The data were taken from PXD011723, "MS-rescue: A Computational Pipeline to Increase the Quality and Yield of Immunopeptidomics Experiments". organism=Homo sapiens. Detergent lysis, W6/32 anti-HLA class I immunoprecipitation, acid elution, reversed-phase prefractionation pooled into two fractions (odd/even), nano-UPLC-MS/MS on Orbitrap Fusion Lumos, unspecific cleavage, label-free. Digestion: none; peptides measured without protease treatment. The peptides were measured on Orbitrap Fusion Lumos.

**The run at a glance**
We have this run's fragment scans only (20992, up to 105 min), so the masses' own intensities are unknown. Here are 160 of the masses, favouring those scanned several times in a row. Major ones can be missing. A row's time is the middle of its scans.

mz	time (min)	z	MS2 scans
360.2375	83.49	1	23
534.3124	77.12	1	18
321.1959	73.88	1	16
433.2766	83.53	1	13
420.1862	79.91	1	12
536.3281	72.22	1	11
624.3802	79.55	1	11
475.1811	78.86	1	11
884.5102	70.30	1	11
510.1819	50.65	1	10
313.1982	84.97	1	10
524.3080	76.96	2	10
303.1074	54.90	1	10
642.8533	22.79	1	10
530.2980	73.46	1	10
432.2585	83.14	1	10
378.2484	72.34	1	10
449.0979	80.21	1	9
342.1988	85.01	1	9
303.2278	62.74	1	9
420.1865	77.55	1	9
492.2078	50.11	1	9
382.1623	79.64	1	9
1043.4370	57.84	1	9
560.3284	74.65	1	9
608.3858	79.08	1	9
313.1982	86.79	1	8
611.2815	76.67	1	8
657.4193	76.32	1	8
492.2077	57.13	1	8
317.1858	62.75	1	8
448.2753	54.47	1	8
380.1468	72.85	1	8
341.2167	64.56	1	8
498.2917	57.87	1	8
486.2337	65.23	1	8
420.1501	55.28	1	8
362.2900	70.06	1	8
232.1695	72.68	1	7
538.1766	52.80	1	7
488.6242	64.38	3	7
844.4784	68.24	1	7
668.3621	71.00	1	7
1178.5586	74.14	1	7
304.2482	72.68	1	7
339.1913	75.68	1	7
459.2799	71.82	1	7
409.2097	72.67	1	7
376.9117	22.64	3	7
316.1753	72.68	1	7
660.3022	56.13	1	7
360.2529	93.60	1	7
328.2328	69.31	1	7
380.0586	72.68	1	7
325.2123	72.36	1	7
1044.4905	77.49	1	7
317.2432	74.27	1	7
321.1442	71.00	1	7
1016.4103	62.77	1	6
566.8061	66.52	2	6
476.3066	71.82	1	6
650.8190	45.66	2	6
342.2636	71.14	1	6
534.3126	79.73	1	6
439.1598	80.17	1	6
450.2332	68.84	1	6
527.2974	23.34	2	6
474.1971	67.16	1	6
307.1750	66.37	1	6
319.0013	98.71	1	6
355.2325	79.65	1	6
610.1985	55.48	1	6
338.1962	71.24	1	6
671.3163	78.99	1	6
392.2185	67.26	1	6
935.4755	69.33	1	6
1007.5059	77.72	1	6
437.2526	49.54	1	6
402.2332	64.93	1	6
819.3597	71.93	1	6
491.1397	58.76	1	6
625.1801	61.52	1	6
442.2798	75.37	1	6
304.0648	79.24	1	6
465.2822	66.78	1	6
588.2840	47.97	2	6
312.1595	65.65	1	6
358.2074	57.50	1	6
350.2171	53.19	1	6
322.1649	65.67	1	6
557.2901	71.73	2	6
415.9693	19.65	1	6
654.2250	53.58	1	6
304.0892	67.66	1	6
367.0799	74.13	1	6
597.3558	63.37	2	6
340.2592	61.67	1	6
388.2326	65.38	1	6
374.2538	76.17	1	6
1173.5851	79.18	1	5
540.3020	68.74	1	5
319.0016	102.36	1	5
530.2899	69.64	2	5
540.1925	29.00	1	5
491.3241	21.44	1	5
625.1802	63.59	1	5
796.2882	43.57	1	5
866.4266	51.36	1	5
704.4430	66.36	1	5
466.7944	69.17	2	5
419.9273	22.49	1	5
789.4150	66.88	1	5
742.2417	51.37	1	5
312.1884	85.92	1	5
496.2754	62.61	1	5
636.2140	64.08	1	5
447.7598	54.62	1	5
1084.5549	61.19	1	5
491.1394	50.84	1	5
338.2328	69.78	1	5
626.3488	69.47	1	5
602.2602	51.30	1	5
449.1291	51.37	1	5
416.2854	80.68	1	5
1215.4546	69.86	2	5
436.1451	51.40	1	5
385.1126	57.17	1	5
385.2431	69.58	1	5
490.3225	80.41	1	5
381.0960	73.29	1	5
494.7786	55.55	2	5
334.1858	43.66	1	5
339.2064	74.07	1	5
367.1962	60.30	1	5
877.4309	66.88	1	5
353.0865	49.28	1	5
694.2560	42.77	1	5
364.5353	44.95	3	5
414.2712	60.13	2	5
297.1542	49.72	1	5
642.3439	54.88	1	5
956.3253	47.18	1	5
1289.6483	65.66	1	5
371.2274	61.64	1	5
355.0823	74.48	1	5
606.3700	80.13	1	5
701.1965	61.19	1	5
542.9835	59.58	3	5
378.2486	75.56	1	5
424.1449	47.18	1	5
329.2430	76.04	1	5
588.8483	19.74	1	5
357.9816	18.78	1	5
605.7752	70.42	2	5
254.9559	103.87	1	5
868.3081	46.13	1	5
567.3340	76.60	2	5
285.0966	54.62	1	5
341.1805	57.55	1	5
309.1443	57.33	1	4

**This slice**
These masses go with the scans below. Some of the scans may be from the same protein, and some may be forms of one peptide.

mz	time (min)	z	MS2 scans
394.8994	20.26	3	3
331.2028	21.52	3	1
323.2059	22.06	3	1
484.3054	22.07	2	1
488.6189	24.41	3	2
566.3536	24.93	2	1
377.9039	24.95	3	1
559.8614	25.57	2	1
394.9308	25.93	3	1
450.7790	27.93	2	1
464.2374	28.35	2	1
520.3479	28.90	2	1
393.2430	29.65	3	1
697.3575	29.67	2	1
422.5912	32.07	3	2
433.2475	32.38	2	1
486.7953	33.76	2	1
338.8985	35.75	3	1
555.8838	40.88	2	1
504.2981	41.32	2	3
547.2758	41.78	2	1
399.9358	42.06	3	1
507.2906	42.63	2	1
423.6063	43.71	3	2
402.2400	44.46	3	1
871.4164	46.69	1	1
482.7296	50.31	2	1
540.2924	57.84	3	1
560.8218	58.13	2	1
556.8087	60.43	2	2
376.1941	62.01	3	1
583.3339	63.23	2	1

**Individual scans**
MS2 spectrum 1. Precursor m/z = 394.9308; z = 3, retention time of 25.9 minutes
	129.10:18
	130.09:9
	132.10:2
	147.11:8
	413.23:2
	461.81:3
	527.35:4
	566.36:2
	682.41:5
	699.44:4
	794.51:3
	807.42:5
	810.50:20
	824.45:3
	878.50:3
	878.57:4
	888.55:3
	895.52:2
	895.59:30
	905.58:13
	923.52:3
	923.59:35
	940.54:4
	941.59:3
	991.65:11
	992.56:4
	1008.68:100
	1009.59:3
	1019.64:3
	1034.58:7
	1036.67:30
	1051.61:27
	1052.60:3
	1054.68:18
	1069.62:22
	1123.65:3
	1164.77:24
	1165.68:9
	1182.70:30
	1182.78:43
Top candidate: RQQIRKLIK
Conf.: 99%
Ions assigned: 1008.68 a8, 1182.78 precursor, 923.59 b7, 1036.67 b8, 895.59 a7, 810.50 b6, 129.10 y1-H2O, 905.58 b7-H2O, 130.09 y1-NH3, 147.11 y1, 682.41 b5, 1019.64 b8-NH3, 413.23 b3

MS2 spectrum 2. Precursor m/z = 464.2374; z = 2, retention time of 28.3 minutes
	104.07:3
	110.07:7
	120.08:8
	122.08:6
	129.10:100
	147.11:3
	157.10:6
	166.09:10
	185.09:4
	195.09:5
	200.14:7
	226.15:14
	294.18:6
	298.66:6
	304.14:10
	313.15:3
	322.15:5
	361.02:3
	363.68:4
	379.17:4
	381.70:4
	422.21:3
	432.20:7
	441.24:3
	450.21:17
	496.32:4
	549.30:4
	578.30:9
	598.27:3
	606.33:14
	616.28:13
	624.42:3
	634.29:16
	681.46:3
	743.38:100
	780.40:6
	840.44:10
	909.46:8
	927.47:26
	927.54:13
Top candidate: SPHGPSAKF
Conf.: 99%
Ions assigned: 743.38 y7, 927.47 precursor, 634.29 b7, 606.33 y6, 616.28 b7-H2O, 304.14 b3-H2O, 840.44 y8, 166.09 y1, 120.08 immonium F, 200.14 internal AK, 110.07 immonium H, 157.10 a2, 294.18 y2, 195.09 internal HG, 322.15 b3, 185.09 b2, 363.68 y7-NH3(2+), 549.30 y5, 381.70 b8(2+), 379.17 b4, 313.15 internal GPSA

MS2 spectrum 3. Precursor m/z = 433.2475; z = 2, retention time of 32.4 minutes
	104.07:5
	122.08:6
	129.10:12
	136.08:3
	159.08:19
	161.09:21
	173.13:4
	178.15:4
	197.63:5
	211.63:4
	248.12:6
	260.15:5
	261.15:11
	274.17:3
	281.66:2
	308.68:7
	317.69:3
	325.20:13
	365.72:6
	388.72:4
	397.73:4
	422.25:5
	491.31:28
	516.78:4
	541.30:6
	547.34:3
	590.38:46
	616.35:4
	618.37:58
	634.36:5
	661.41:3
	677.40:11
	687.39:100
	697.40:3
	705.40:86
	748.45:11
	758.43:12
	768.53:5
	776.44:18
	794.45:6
Top candidate: APRPPVSAA
Conf.: 99%
Ions assigned: 687.39 b7-H2O, 705.40 b7, 618.37 b6, 590.38 a6, 161.09 y2, 159.08 internal SA, 776.44 b8, 325.20 b3, 758.43 b8-H2O, 677.40 a7, 748.45 a8, 248.12 y3, 794.45 y8, 541.30 y6, 634.36 internal PRPPVS, 260.15 b5(2+), 422.25 b4, 211.63 b4(2+), 388.72 b8(2+), 397.73 y8(2+), 697.40 y7, 547.34 internal PRPPV

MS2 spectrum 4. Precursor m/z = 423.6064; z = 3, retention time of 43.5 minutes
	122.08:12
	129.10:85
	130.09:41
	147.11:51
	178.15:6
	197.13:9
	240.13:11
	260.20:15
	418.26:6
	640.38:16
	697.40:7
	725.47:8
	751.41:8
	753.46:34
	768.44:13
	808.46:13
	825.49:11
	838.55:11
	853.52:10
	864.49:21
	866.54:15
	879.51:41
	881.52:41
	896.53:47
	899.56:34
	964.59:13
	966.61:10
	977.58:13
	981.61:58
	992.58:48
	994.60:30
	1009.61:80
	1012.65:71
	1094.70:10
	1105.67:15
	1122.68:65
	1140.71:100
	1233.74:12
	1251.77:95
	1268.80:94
Top candidate: KQLALRDALLK
Conf.: 99%
Ions assigned: 1140.71 y10, 1268.80 precursor, 129.10 y1-H2O, 1009.61 b9, 1012.65 y9, 981.61 a9, 147.11 y1, 992.58 b9-NH3, 896.53 b8, 879.51 b8-NH3, 130.09 y1-NH3, 899.56 y8, 260.20 y2, 1105.67 b10-NH3, 808.46 b7-NH3, 825.49 b7, 240.13 b2-NH3

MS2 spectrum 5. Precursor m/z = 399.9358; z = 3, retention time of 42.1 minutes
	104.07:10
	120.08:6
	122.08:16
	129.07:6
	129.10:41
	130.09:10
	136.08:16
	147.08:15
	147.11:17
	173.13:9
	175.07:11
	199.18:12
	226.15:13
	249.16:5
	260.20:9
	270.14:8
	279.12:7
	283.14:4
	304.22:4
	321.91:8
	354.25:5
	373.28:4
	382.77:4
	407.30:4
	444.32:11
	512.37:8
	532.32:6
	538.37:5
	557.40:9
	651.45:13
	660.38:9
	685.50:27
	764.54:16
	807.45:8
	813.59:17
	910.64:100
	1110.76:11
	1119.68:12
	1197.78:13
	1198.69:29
Top candidate: SSLPKKLALLK
Conf.: 99%
Ions assigned: 910.64 y8, 129.10 y1-H2O, 685.50 y6, 813.59 y7, 147.11 y1, 147.08 a2, 226.15 internal PK, 651.45 internal PKKLAL, 444.32 y4, 175.07 b2, 1110.76 y10, 130.09 y1-NH3, 557.40 y5, 260.20 y2, 512.37 y9(2+), 270.14 b3-H2O, 354.25 internal PKK, 538.37 internal PKKLA, 304.22 y8(3+), 373.28 y3, 407.30 y7(2+)

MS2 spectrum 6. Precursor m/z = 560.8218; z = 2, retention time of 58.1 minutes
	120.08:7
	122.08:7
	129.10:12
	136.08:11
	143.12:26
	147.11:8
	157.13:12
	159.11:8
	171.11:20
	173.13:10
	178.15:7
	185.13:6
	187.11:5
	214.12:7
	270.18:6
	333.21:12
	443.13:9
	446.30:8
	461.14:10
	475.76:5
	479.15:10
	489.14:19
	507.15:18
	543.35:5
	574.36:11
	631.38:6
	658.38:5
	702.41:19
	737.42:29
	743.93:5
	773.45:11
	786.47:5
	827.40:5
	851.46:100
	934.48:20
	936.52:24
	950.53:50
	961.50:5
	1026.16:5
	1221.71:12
Top candidate: GLVNYQISVK
Conf.: 99%
Ions assigned: 851.46 y7, 950.53 y8, 737.42 y6, 143.12 a2, 171.11 b2, 333.21 y3, 129.10 y1-H2O, 136.08 immonium Y, 574.36 y5, 446.30 y4, 159.11 internal SV-CO, 147.11 y1, 214.12 internal VN, 270.18 b3, 475.76 y8(2+), 187.11 internal SV

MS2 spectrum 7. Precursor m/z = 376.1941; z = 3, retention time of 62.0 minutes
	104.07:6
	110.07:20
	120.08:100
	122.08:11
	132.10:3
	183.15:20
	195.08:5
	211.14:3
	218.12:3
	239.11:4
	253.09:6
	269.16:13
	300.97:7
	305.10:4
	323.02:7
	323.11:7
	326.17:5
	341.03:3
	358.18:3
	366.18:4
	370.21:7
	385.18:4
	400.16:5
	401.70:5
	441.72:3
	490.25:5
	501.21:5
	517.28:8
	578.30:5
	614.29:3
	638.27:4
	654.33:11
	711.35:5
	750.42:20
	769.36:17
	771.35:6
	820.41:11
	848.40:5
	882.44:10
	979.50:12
Top candidate: FPIDHFTHI
Conf.: 99%
Ions assigned: 120.08 immonium F, 183.15 internal PI-CO, 110.07 immonium H, 769.36 y6, 269.16 y2, 979.50 y8, 654.33 y5, 882.44 y7, 517.28 y4, 370.21 y3, 253.09 internal DH, 490.25 y8(2+), 326.17 internal PID, 711.35 internal PIDHFT, 400.16 internal DHF, 501.21 internal DHFT, 239.11 internal TH, 385.18 y6(2+), 366.18 internal IDH, 211.14 internal PI, 441.72 y7(2+), 132.10 y1

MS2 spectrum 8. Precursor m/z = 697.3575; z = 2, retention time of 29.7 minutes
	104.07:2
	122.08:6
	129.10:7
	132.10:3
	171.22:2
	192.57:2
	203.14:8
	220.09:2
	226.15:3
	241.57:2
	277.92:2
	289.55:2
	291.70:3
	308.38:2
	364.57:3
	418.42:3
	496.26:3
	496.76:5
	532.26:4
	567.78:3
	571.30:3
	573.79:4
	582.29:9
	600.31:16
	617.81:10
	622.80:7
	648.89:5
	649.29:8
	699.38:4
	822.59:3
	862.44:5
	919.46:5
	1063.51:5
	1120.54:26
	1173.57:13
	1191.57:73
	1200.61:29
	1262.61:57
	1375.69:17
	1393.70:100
Top candidate: KPKGSSGGYGSGGAAL
Conf.: 99%
Ions assigned: 1393.70 precursor, 1191.57 b14, 1262.61 b15, 1120.54 b13, 1173.57 b14-H2O, 203.14 y2, 622.80 b15-H2O(2+), 862.44 b9, 919.46 b10, 1063.51 b12, 699.38 b8, 226.15 b2, 132.10 y1

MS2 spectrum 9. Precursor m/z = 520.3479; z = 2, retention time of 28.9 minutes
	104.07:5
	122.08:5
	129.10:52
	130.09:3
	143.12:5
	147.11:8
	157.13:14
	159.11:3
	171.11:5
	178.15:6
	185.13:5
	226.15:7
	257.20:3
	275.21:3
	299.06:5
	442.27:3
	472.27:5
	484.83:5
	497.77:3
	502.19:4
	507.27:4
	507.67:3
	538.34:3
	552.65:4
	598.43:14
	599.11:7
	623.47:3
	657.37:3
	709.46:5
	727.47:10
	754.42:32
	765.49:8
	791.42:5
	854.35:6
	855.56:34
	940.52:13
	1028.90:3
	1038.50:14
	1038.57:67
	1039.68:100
Top candidate: ALKEPIIKK
Conf.: 99%
Ions assigned: 1039.68 precursor, 129.10 y1-H2O, 855.56 y7, 598.43 y5, 157.13 a2, 727.47 y6, 147.11 y1, 765.49 b7, 484.83 y8(2+), 185.13 b2, 709.46 y6-H2O, 442.27 b4, 130.09 y1-NH3, 275.21 y2, 257.20 y2-H2O

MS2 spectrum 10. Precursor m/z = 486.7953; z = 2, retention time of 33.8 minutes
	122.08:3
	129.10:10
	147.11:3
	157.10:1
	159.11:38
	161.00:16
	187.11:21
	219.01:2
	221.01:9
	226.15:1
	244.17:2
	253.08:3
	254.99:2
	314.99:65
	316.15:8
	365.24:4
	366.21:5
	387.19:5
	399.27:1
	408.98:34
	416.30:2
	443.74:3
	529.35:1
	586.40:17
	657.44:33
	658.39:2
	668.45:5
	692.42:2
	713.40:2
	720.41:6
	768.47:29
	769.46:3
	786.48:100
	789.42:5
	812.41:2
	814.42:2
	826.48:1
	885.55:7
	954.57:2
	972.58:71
Top candidate: SVEAVARLK
Conf.: 99%
Ions assigned: 786.48 y7, 972.58 precursor, 159.11 a2, 657.44 y6, 768.47 y7-H2O, 187.11 b2, 586.40 y5, 129.10 y1-H2O, 316.15 b3, 885.55 y8, 387.19 b4, 147.11 y1, 713.40 b7, 416.30 y3, 244.17 y4(2+), 826.48 b8, 399.27 y3-NH3

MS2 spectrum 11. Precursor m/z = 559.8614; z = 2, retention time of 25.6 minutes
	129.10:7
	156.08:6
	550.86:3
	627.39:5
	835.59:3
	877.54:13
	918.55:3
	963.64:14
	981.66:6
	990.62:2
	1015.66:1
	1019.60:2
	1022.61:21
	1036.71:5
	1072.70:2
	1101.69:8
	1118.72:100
Top candidate: KLPRKVLQH
Conf.: 99%
Ions assigned: 1118.72 precursor, 963.64 b8, 877.54 y7, 156.08 y1, 835.59 b7, 550.86 precursor-H2O(2+), 990.62 y8

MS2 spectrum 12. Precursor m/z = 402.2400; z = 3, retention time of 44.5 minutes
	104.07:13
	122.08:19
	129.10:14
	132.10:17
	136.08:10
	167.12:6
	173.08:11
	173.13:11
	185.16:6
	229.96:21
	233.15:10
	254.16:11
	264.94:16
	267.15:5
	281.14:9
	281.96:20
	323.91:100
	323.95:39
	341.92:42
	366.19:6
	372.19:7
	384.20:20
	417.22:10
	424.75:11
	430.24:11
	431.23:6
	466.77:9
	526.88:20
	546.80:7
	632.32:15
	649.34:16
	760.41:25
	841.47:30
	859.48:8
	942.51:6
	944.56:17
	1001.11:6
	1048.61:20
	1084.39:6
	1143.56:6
Top candidate: RPYTNKVITL
Conf.: 99%
Ions assigned: 841.47 b7-H2O, 760.41 b6, 1048.61 y9, 132.10 y1, 632.32 b5, 430.24 b7(2+), 254.16 b2, 233.15 y2, 417.22 b3, 136.08 immonium Y, 859.48 b7, 372.19 b6-NH3(2+)

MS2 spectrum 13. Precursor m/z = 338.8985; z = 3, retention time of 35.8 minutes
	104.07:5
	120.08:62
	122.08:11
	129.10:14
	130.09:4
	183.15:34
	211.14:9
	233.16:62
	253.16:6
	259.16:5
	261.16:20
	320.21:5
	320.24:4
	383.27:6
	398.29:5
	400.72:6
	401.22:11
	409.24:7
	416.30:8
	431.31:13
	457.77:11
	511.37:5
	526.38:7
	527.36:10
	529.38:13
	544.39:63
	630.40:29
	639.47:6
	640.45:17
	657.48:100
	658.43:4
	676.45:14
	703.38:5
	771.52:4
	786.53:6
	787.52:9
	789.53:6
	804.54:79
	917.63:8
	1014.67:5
Top candidate: PLFIIRKK
Conf.: 99%
Ions assigned: 657.48 y5, 804.54 y6, 544.39 y4, 233.16 internal LF-CO, 120.08 immonium F, 183.15 a2, 261.16 internal LF, 640.45 y5-NH3, 129.10 y1-H2O, 431.31 y3, 527.36 y4-NH3, 211.14 b2, 787.52 y6-NH3, 917.63 y7, 526.38 y4-H2O, 383.27 internal IIR, 398.29 internal IRK, 511.37 internal IIRK, 130.09 y1-NH3

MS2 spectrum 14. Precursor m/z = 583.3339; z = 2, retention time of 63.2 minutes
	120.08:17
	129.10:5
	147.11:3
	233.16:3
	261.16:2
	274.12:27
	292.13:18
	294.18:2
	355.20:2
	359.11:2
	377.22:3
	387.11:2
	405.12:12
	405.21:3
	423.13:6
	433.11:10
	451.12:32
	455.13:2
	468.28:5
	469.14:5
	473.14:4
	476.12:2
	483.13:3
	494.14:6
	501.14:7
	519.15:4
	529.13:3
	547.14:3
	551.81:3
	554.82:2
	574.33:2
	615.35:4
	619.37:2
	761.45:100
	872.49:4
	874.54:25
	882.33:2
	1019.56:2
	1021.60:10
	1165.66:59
Top candidate: GSFLPEKLFK
Conf.: 99%
Ions assigned: 761.45 y6, 1165.66 precursor, 274.12 b3-H2O, 874.54 y7, 292.13 b3, 120.08 immonium F, 1021.60 y8, 468.28 internal LPEK, 129.10 y1-H2O, 615.35 internal PEKLF, 872.49 b8, 377.22 a4, 147.11 y1, 233.16 internal FL-CO, 405.21 b4, 355.20 internal PEK, 261.16 internal FL, 574.33 precursor-H2O(2+), 294.18 y2, 1019.56 b9, 554.82 y9(2+)

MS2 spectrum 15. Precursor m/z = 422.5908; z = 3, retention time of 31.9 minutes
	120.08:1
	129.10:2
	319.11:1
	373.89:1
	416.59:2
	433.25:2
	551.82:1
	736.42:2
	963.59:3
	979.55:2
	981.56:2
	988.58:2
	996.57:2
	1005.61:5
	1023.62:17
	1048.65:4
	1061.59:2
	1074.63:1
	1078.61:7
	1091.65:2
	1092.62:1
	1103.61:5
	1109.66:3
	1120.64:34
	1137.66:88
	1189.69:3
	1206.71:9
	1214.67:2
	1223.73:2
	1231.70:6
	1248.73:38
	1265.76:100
Top candidate: RIYFRLRNK
Conf.: 90%
Ions assigned: 1265.76 precursor, 1005.61 b7, 1109.66 y8, 736.42 b5, 433.25 b3, 996.57 y7, 979.55 y7-NH3, 129.10 y1-H2O, 416.59 precursor-H2O(3+), 988.58 b7-NH3, 1092.62 y8-NH3, 120.08 immonium F, 551.82 b8-NH3(2+)

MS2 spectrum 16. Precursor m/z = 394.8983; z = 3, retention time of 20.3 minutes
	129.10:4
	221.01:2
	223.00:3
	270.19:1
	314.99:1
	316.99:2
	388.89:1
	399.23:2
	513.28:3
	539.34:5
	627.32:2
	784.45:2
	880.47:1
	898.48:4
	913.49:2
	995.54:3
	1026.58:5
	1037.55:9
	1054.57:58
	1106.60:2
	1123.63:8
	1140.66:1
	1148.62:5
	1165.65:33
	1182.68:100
Top candidate: RIENNPRRK
Conf.: 90%
Ions assigned: 1182.68 precursor, 1026.58 y8, 539.34 y4-NH3, 129.10 y1-H2O, 513.28 b4, 399.23 b3, 784.45 y6, 913.49 y7, 627.32 b5, 880.47 b7, 270.19 b2, 388.89 precursor-H2O(3+)

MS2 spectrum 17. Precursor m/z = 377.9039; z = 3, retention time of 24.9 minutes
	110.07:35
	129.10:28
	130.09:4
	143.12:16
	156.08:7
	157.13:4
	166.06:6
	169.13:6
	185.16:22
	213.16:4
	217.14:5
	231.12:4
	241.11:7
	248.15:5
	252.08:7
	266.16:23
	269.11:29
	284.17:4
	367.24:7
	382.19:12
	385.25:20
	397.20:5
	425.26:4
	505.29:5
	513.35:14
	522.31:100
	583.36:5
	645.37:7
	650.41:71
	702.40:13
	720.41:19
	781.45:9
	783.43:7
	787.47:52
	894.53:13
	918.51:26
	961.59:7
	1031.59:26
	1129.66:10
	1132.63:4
Top candidate: AVIKHSLVHK
Conf.: 90%
Ions assigned: 522.31 y9-NH3(2+), 110.07 immonium H, 129.10 y1-H2O, 266.16 y2-H2O, 720.41 y6, 143.12 a2, 702.40 y6-H2O, 961.59 y8, 583.36 y5, 284.17 y2, 130.09 y1-NH3

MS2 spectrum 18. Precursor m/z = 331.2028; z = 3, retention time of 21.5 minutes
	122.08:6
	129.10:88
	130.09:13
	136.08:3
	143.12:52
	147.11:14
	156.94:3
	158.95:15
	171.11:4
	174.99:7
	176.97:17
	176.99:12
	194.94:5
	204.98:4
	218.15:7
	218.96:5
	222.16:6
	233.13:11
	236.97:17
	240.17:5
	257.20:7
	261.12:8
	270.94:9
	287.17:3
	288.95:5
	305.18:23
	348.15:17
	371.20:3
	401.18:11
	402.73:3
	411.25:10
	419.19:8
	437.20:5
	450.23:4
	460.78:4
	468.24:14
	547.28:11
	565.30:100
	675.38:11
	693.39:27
Top candidate: AVKKPYSAK
Conf.: 99%
Ions assigned: 565.30 y5, 129.10 y1-H2O, 143.12 a2, 693.39 y6, 305.18 y3, 348.15 internal PYS, 468.24 y4, 147.11 y1, 130.09 y1-NH3, 233.13 internal PY-CO, 675.38 y6-H2O, 547.28 y5-H2O, 411.25 y7(2+), 419.19 internal PYSA, 261.12 internal PY, 257.20 internal KK, 218.15 y2, 171.11 b2, 450.23 y4-H2O, 460.78 y8(2+), 287.17 y3-H2O, 136.08 immonium Y, 402.73 y7-NH3(2+)

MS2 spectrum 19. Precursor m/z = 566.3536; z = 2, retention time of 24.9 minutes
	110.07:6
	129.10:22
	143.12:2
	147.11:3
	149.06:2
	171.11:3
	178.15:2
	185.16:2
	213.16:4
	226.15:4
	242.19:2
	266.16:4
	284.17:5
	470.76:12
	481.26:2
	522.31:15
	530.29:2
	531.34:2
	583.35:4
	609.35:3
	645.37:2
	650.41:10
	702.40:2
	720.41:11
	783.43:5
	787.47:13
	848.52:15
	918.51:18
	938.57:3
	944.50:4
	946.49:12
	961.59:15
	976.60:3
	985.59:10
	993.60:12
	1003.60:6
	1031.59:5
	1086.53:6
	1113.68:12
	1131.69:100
The same neutral mass as scan 17, at another charge and at about the same time. The peaks in common include that scan's y2, y5, y6 and y8.
Top candidate: AVIKHSLVHK
Conf.: 99%
Ions assigned: 129.10 y1-H2O, 522.31 y9-NH3(2+), 961.59 y8, 848.52 b8, 720.41 y6, 985.59 b9, 110.07 immonium H, 284.17 y2, 266.16 y2-H2O, 583.35 y5, 171.11 b2, 147.11 y1, 143.12 a2, 702.40 y6-H2O, 531.34 b5-H2O

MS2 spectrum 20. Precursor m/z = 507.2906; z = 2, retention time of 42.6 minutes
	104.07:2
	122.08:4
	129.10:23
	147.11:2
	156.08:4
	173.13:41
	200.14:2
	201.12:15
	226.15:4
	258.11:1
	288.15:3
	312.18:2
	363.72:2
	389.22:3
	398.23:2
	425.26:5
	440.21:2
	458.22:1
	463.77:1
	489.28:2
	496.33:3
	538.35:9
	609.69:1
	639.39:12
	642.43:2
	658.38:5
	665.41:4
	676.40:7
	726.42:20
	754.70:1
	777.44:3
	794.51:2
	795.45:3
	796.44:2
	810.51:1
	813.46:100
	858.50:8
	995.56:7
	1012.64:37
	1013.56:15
Top candidate: SLSSTLLRH
Conf.: 99%
Ions assigned: 813.46 y7, 173.13 a2, 726.42 y6, 201.12 b2, 639.39 y5, 538.35 y4, 858.50 b8, 425.26 y3, 156.08 y1, 288.15 b3, 795.45 y7-H2O, 312.18 y2, 398.23 y7-H2O(2+), 363.72 y6(2+), 796.44 y7-NH3, 458.22 b5-H2O, 463.77 y8(2+)

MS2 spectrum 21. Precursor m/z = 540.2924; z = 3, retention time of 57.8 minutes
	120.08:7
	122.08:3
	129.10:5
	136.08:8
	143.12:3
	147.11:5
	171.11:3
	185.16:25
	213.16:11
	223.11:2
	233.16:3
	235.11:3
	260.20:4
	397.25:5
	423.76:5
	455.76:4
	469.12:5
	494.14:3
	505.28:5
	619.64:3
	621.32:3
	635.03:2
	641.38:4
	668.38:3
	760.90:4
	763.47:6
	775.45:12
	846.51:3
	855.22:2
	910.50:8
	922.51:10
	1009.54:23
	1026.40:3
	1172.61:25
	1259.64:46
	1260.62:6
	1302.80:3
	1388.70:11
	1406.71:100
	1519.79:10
Top candidate: VLFSYSFSYKHLK
Conf.: 99%
Ions assigned: 1406.71 y11, 1259.64 y10, 185.16 a2, 1172.61 y9, 1009.54 y8, 775.45 y6, 213.16 b2, 1388.70 y11-H2O, 1519.79 y12, 922.51 y7, 136.08 immonium Y, 120.08 immonium F, 129.10 y1-H2O, 397.25 y3, 505.28 y8(2+), 147.11 y1, 260.20 y2, 621.32 y10-H2O(2+), 235.11 internal FS

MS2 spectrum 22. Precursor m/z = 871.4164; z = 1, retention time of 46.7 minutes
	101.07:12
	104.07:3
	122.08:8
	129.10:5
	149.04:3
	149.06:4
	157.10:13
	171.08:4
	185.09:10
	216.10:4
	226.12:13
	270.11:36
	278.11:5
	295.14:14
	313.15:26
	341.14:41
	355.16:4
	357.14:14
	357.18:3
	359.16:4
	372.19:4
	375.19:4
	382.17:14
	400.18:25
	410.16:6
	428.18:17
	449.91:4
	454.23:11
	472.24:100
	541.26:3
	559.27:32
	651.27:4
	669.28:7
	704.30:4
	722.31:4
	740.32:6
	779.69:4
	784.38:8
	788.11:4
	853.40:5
Top candidate: SPQSPGDAL
Conf.: 99%
Ions assigned: 472.24 y5, 341.14 internal PGDA, 270.11 internal PGD, 559.27 y6, 313.15 b3, 400.18 b4, 357.14 internal SPGD, 382.17 b4-H2O, 226.12 internal PQ, 157.10 a2, 101.07 immonium Q, 454.23 y5-H2O, 185.09 b2, 784.38 y8, 669.28 b7, 740.32 b8, 853.40 precursor-H2O, 372.19 a4, 216.10 internal QS, 651.27 b7-H2O, 722.31 b8-H2O, 375.19 y4, 357.18 y4-H2O, 541.26 y6-H2O

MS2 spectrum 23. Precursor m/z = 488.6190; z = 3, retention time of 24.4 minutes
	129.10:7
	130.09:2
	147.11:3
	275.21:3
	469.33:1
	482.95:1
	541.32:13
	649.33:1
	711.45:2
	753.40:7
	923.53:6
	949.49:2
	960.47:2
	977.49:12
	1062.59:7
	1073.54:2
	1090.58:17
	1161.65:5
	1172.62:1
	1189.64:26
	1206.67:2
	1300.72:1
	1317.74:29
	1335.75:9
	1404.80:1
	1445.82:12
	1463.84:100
Top candidate: RLRDPDSHIVKK
Conf.: 99%
Ions assigned: 1463.84 precursor, 1317.74 b11, 1189.64 b10, 1090.58 b9, 541.32 b4, 977.49 b8, 753.40 b6, 129.10 y1-H2O, 1062.59 a9, 923.53 y8, 1161.65 a10, 147.11 y1, 275.21 y2, 711.45 y6, 960.47 b8-NH3, 130.09 y1-NH3, 949.49 a8, 1073.54 b9-NH3, 482.95 precursor-NH3(3+), 1300.72 b11-NH3, 1172.62 b10-NH3, 649.33 internal PDSHIV

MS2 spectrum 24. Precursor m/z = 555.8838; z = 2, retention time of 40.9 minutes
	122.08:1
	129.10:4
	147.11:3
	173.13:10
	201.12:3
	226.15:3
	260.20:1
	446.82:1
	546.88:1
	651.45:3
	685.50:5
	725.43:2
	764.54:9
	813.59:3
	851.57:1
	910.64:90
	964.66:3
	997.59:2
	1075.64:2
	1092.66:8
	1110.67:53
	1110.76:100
Relative to scan 5, the neutral mass is about 87.03 Da lighter. Recurring here: that scan's y1, y2, y6, y7 and y8.
Top candidate: SLPKKLALLK
Conf.: 99%
Ions assigned: 1110.76 precursor, 910.64 y8, 173.13 a2, 685.50 y6, 129.10 y1-H2O, 201.12 b2, 964.66 b9, 651.45 internal PKKLAL, 813.59 y7, 147.11 y1, 851.57 b8, 260.20 y2, 546.88 precursor-H2O(2+)

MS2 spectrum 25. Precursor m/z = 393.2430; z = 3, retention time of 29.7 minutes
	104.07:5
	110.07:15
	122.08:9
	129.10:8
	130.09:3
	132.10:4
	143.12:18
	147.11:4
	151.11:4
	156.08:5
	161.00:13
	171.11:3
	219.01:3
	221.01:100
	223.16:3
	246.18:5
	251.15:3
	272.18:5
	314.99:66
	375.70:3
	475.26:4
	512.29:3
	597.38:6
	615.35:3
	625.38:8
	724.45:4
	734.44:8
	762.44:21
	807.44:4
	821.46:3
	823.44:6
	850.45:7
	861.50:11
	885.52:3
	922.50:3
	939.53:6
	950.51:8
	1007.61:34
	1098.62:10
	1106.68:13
Top candidate: AVLRNQIHVK
Conf.: 90%
Ions assigned: 1007.61 y8, 143.12 a2, 110.07 immonium H, 1106.68 y9, 129.10 y1-H2O, 246.18 y2, 147.11 y1, 171.11 b2, 512.29 internal LRNQ, 130.09 y1-NH3

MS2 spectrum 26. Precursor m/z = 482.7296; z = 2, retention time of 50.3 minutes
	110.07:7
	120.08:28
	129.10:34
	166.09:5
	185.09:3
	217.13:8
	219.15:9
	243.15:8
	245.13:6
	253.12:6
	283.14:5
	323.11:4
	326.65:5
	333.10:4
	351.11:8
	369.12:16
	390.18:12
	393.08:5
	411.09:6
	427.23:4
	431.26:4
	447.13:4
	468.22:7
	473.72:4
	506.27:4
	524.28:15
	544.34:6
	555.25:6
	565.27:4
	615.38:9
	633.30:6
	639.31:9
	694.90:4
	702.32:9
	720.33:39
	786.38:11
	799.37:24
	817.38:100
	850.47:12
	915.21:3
Top candidate: FPSGSVHSF
Conf.: 99%
Ions assigned: 817.38 y8, 720.33 y7, 120.08 immonium F, 799.37 b8, 390.18 y3, 702.32 y7-H2O, 217.13 a2, 110.07 immonium H, 633.30 y6, 245.13 b2, 253.12 y2, 166.09 y1, 565.27 internal PSGSVH, 473.72 precursor-H2O(2+), 185.09 internal PS

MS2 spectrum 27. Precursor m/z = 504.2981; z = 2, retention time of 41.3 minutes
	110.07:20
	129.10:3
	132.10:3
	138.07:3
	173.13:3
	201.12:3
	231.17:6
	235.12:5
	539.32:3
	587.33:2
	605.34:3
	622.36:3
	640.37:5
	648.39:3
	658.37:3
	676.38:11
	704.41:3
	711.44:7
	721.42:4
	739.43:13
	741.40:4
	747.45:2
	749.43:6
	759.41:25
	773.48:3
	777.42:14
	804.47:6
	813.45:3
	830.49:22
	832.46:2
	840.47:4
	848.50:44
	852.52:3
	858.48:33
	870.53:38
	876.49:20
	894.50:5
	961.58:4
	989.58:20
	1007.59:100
Top candidate: HPEKLATVL
Conf.: 99%
Ions assigned: 1007.59 precursor, 848.50 a8, 870.53 y8, 858.48 b8-H2O, 759.41 b7-H2O, 876.49 b8, 110.07 immonium H, 777.42 b7, 676.38 b6, 749.43 a7, 231.17 y2, 235.12 b2, 640.37 internal PEKLAT, 173.13 internal TV-CO, 605.34 b5, 132.10 y1, 201.12 internal TV, 539.32 internal PEKLA, 852.52 y8-H2O, 658.37 b6-H2O, 648.39 a6, 773.48 y7, 587.33 b5-H2O

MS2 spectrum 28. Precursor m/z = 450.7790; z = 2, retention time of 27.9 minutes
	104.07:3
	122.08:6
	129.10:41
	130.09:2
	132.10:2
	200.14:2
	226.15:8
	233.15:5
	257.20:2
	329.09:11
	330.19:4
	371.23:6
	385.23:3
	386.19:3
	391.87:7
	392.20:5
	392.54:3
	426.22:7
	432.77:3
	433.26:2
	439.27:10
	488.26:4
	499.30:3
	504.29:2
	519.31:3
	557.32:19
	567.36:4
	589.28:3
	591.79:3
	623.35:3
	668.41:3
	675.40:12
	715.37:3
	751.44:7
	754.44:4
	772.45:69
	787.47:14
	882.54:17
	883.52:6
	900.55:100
Top candidate: KPGVGKTTL
Conf.: 99%
Ions assigned: 900.55 precursor, 772.45 y8, 675.40 y7, 439.27 b5, 226.15 b2, 751.44 b8-H2O, 233.15 y2, 567.36 b6, 754.44 y8-H2O, 385.23 b8(2+), 668.41 b7, 519.31 y5, 132.10 y1

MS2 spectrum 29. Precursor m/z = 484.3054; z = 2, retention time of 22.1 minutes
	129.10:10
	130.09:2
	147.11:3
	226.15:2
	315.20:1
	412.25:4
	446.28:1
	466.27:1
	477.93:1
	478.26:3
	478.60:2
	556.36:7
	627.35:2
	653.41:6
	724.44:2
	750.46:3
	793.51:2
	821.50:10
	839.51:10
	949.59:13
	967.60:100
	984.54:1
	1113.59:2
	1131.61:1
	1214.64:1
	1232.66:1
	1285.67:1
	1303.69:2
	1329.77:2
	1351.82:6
Top candidate: RLSAKPPAK
Conf.: 99%
Ions assigned: 967.60 precursor, 821.50 b8, 129.10 y1-H2O, 556.36 b5, 653.41 b6, 412.25 y4, 750.46 b7, 147.11 y1, 130.09 y1-NH3, 315.20 y3

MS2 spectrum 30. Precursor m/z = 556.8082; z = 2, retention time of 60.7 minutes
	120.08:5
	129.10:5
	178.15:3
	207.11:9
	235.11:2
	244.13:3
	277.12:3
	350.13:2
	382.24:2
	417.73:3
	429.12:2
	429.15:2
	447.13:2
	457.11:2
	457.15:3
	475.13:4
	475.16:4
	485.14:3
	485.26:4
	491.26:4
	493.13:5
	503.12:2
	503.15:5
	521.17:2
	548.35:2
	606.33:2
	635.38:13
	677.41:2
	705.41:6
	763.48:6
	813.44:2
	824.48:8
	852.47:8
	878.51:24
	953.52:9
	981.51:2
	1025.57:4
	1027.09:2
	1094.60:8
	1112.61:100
Top candidate: SFDKSIRIF
Conf.: 99%
Ions assigned: 1112.61 precursor, 878.51 y7, 635.38 y5, 207.11 a2, 763.48 y6, 120.08 immonium F, 1025.57 y8, 417.73 b7(2+), 235.11 b2, 548.35 y4, 382.24 y6(2+), 350.13 b3

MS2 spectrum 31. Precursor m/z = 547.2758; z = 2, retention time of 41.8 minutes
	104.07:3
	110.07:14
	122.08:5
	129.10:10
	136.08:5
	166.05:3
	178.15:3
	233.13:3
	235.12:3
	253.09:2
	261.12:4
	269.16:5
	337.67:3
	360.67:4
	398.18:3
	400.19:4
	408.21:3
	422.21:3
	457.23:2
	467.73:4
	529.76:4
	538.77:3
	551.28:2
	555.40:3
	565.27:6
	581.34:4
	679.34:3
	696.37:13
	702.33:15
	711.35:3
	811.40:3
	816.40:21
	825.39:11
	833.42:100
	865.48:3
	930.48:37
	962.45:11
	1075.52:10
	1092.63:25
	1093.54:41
Top candidate: YPHDVVNHL
Conf.: 99%
Ions assigned: 833.42 y7, 1093.54 precursor, 930.48 y8, 816.40 y7-NH3, 110.07 immonium H, 696.37 y6, 962.45 b8, 825.39 b7, 269.16 y2, 136.08 immonium Y, 261.12 b2, 581.34 y5, 235.12 internal PH, 233.13 a2, 538.77 precursor-NH3(2+), 408.21 y7-H2O(2+), 679.34 y6-NH3, 398.18 b3, 711.35 b6, 457.23 y8-NH3(2+), 253.09 internal HD

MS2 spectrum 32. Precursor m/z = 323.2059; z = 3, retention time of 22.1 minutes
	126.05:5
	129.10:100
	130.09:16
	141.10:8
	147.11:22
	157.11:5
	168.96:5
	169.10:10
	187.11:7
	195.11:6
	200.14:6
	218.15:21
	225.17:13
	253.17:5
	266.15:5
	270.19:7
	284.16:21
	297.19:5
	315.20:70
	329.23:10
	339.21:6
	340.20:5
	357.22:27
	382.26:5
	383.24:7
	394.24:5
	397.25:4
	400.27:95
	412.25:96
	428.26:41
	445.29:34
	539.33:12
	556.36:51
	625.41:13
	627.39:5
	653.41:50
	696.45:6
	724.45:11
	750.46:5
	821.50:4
The same neutral mass as scan 29, in a different charge state and at about the same time. Recurring here: scan 29's b5, b6, b7, b8, y1, y3 and y4.
Top candidate: RLSAKPPAK
Conf.: 99%
Ions assigned: 129.10 y1-H2O, 412.25 y4, 400.27 a4, 315.20 y3, 556.36 b5, 653.41 b6, 428.26 b4, 357.22 b3, 147.11 y1, 218.15 y2, 130.09 y1-NH3, 625.41 a6, 539.33 b5-NH3, 169.10 internal PA, 329.23 a3, 141.10 internal PA-CO, 270.19 b2, 195.11 internal PP, 339.21 b3-H2O, 200.14 y2-H2O, 266.15 internal PPA, 394.24 y4-H2O, 253.17 b2-NH3, 750.46 b7, 340.20 b3-NH3, 297.19 y3-H2O, 397.25 y8-H2O(2+), 821.50 b8

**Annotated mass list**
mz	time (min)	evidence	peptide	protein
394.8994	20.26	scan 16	RIENNPRRK	NCOR1
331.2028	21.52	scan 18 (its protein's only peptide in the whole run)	AVKKPYSAK	SFI1 (rests on one peptide)
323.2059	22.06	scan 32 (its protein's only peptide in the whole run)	RLSAKPPAK	HMGN1 (rests on one peptide)
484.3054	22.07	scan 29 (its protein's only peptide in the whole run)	RLSAKPPAK	HMGN1 (rests on one peptide)
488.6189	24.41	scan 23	RLRDPDSHIVKK	KIFBP
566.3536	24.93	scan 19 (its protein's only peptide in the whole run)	AVIKHSLVHK	PUM3 (rests on one peptide)
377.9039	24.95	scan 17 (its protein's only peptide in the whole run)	AVIKHSLVHK	PUM3 (rests on one peptide)
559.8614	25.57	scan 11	KLPRKVLQH	SPACA9
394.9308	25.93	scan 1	RQQIRKLIK	RPL19
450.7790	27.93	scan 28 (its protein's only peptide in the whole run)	KPGVGKTTL	AK9 (rests on one peptide)
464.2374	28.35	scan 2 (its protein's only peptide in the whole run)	SPHGPSAKF	BRIX1 (rests on one peptide)
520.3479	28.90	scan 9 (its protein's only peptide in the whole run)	ALKEPIIKK	MCCC2 (rests on one peptide)
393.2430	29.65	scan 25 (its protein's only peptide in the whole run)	AVLRNQIHVK	GPS1 (rests on one peptide)
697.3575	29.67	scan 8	KPKGSSGGYGSGGAAL	WIPF2
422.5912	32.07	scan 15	RIYFRLRNK	CRYBG1
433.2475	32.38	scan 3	APRPPVSAA	WIPF2
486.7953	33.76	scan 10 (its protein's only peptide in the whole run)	SVEAVARLK	LHPP (rests on one peptide)
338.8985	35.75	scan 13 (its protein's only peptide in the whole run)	PLFIIRKK	CWC25 (rests on one peptide)
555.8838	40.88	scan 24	SLPKKLALLK	C19orf53
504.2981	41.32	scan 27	HPEKLATVL	DCAF13
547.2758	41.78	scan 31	YPHDVVNHL	SPACA9
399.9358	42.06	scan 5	SSLPKKLALLK	C19orf53
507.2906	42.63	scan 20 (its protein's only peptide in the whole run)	SLSSTLLRH	ZNF48 (rests on one peptide)
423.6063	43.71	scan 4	KQLALRDALLK	SDAD1
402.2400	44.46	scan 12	RPYTNKVITL	CDK12 (or a close relative)
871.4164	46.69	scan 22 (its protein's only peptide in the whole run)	SPQSPGDAL	ZFR (rests on one peptide)
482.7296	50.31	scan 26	FPSGSVHSF	DNAJB14
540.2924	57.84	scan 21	VLFSYSFSYKHLK	ATP5MF
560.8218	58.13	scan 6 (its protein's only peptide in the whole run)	GLVNYQISVK	GUSB (rests on one peptide)
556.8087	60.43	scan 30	SFDKSIRIF	DCAF13
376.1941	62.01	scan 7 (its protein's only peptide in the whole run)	FPIDHFTHI	MOV10 (rests on one peptide)
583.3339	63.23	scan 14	GSFLPEKLFK	MACF1

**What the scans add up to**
- Scans 3 and 8: 2 peptides of WAS/WASL-interacting protein family member 2 (WIPF2, Q8TF74). These scans cover residues 66-81 and 122-130 of its 440 residues.
- Scans 5 and 24: 2 peptides of Leydig cell tumor 10 kDa protein homolog (C19orf53, Q9UNZ5). These scans cover residues 71-81 of its 99 residues.
- Scans 11 and 31: 2 peptides of Sperm acrosome-associated protein 9 (SPACA9, Q96E40). These scans cover residues 117-125 and 157-165 of its 222 residues.
- Scans 27 and 30: 2 peptides of DDB1- and CUL4-associated factor 13 (DCAF13, Q9NV06). These scans cover residues 75-83 and 301-309 of its 445 residues.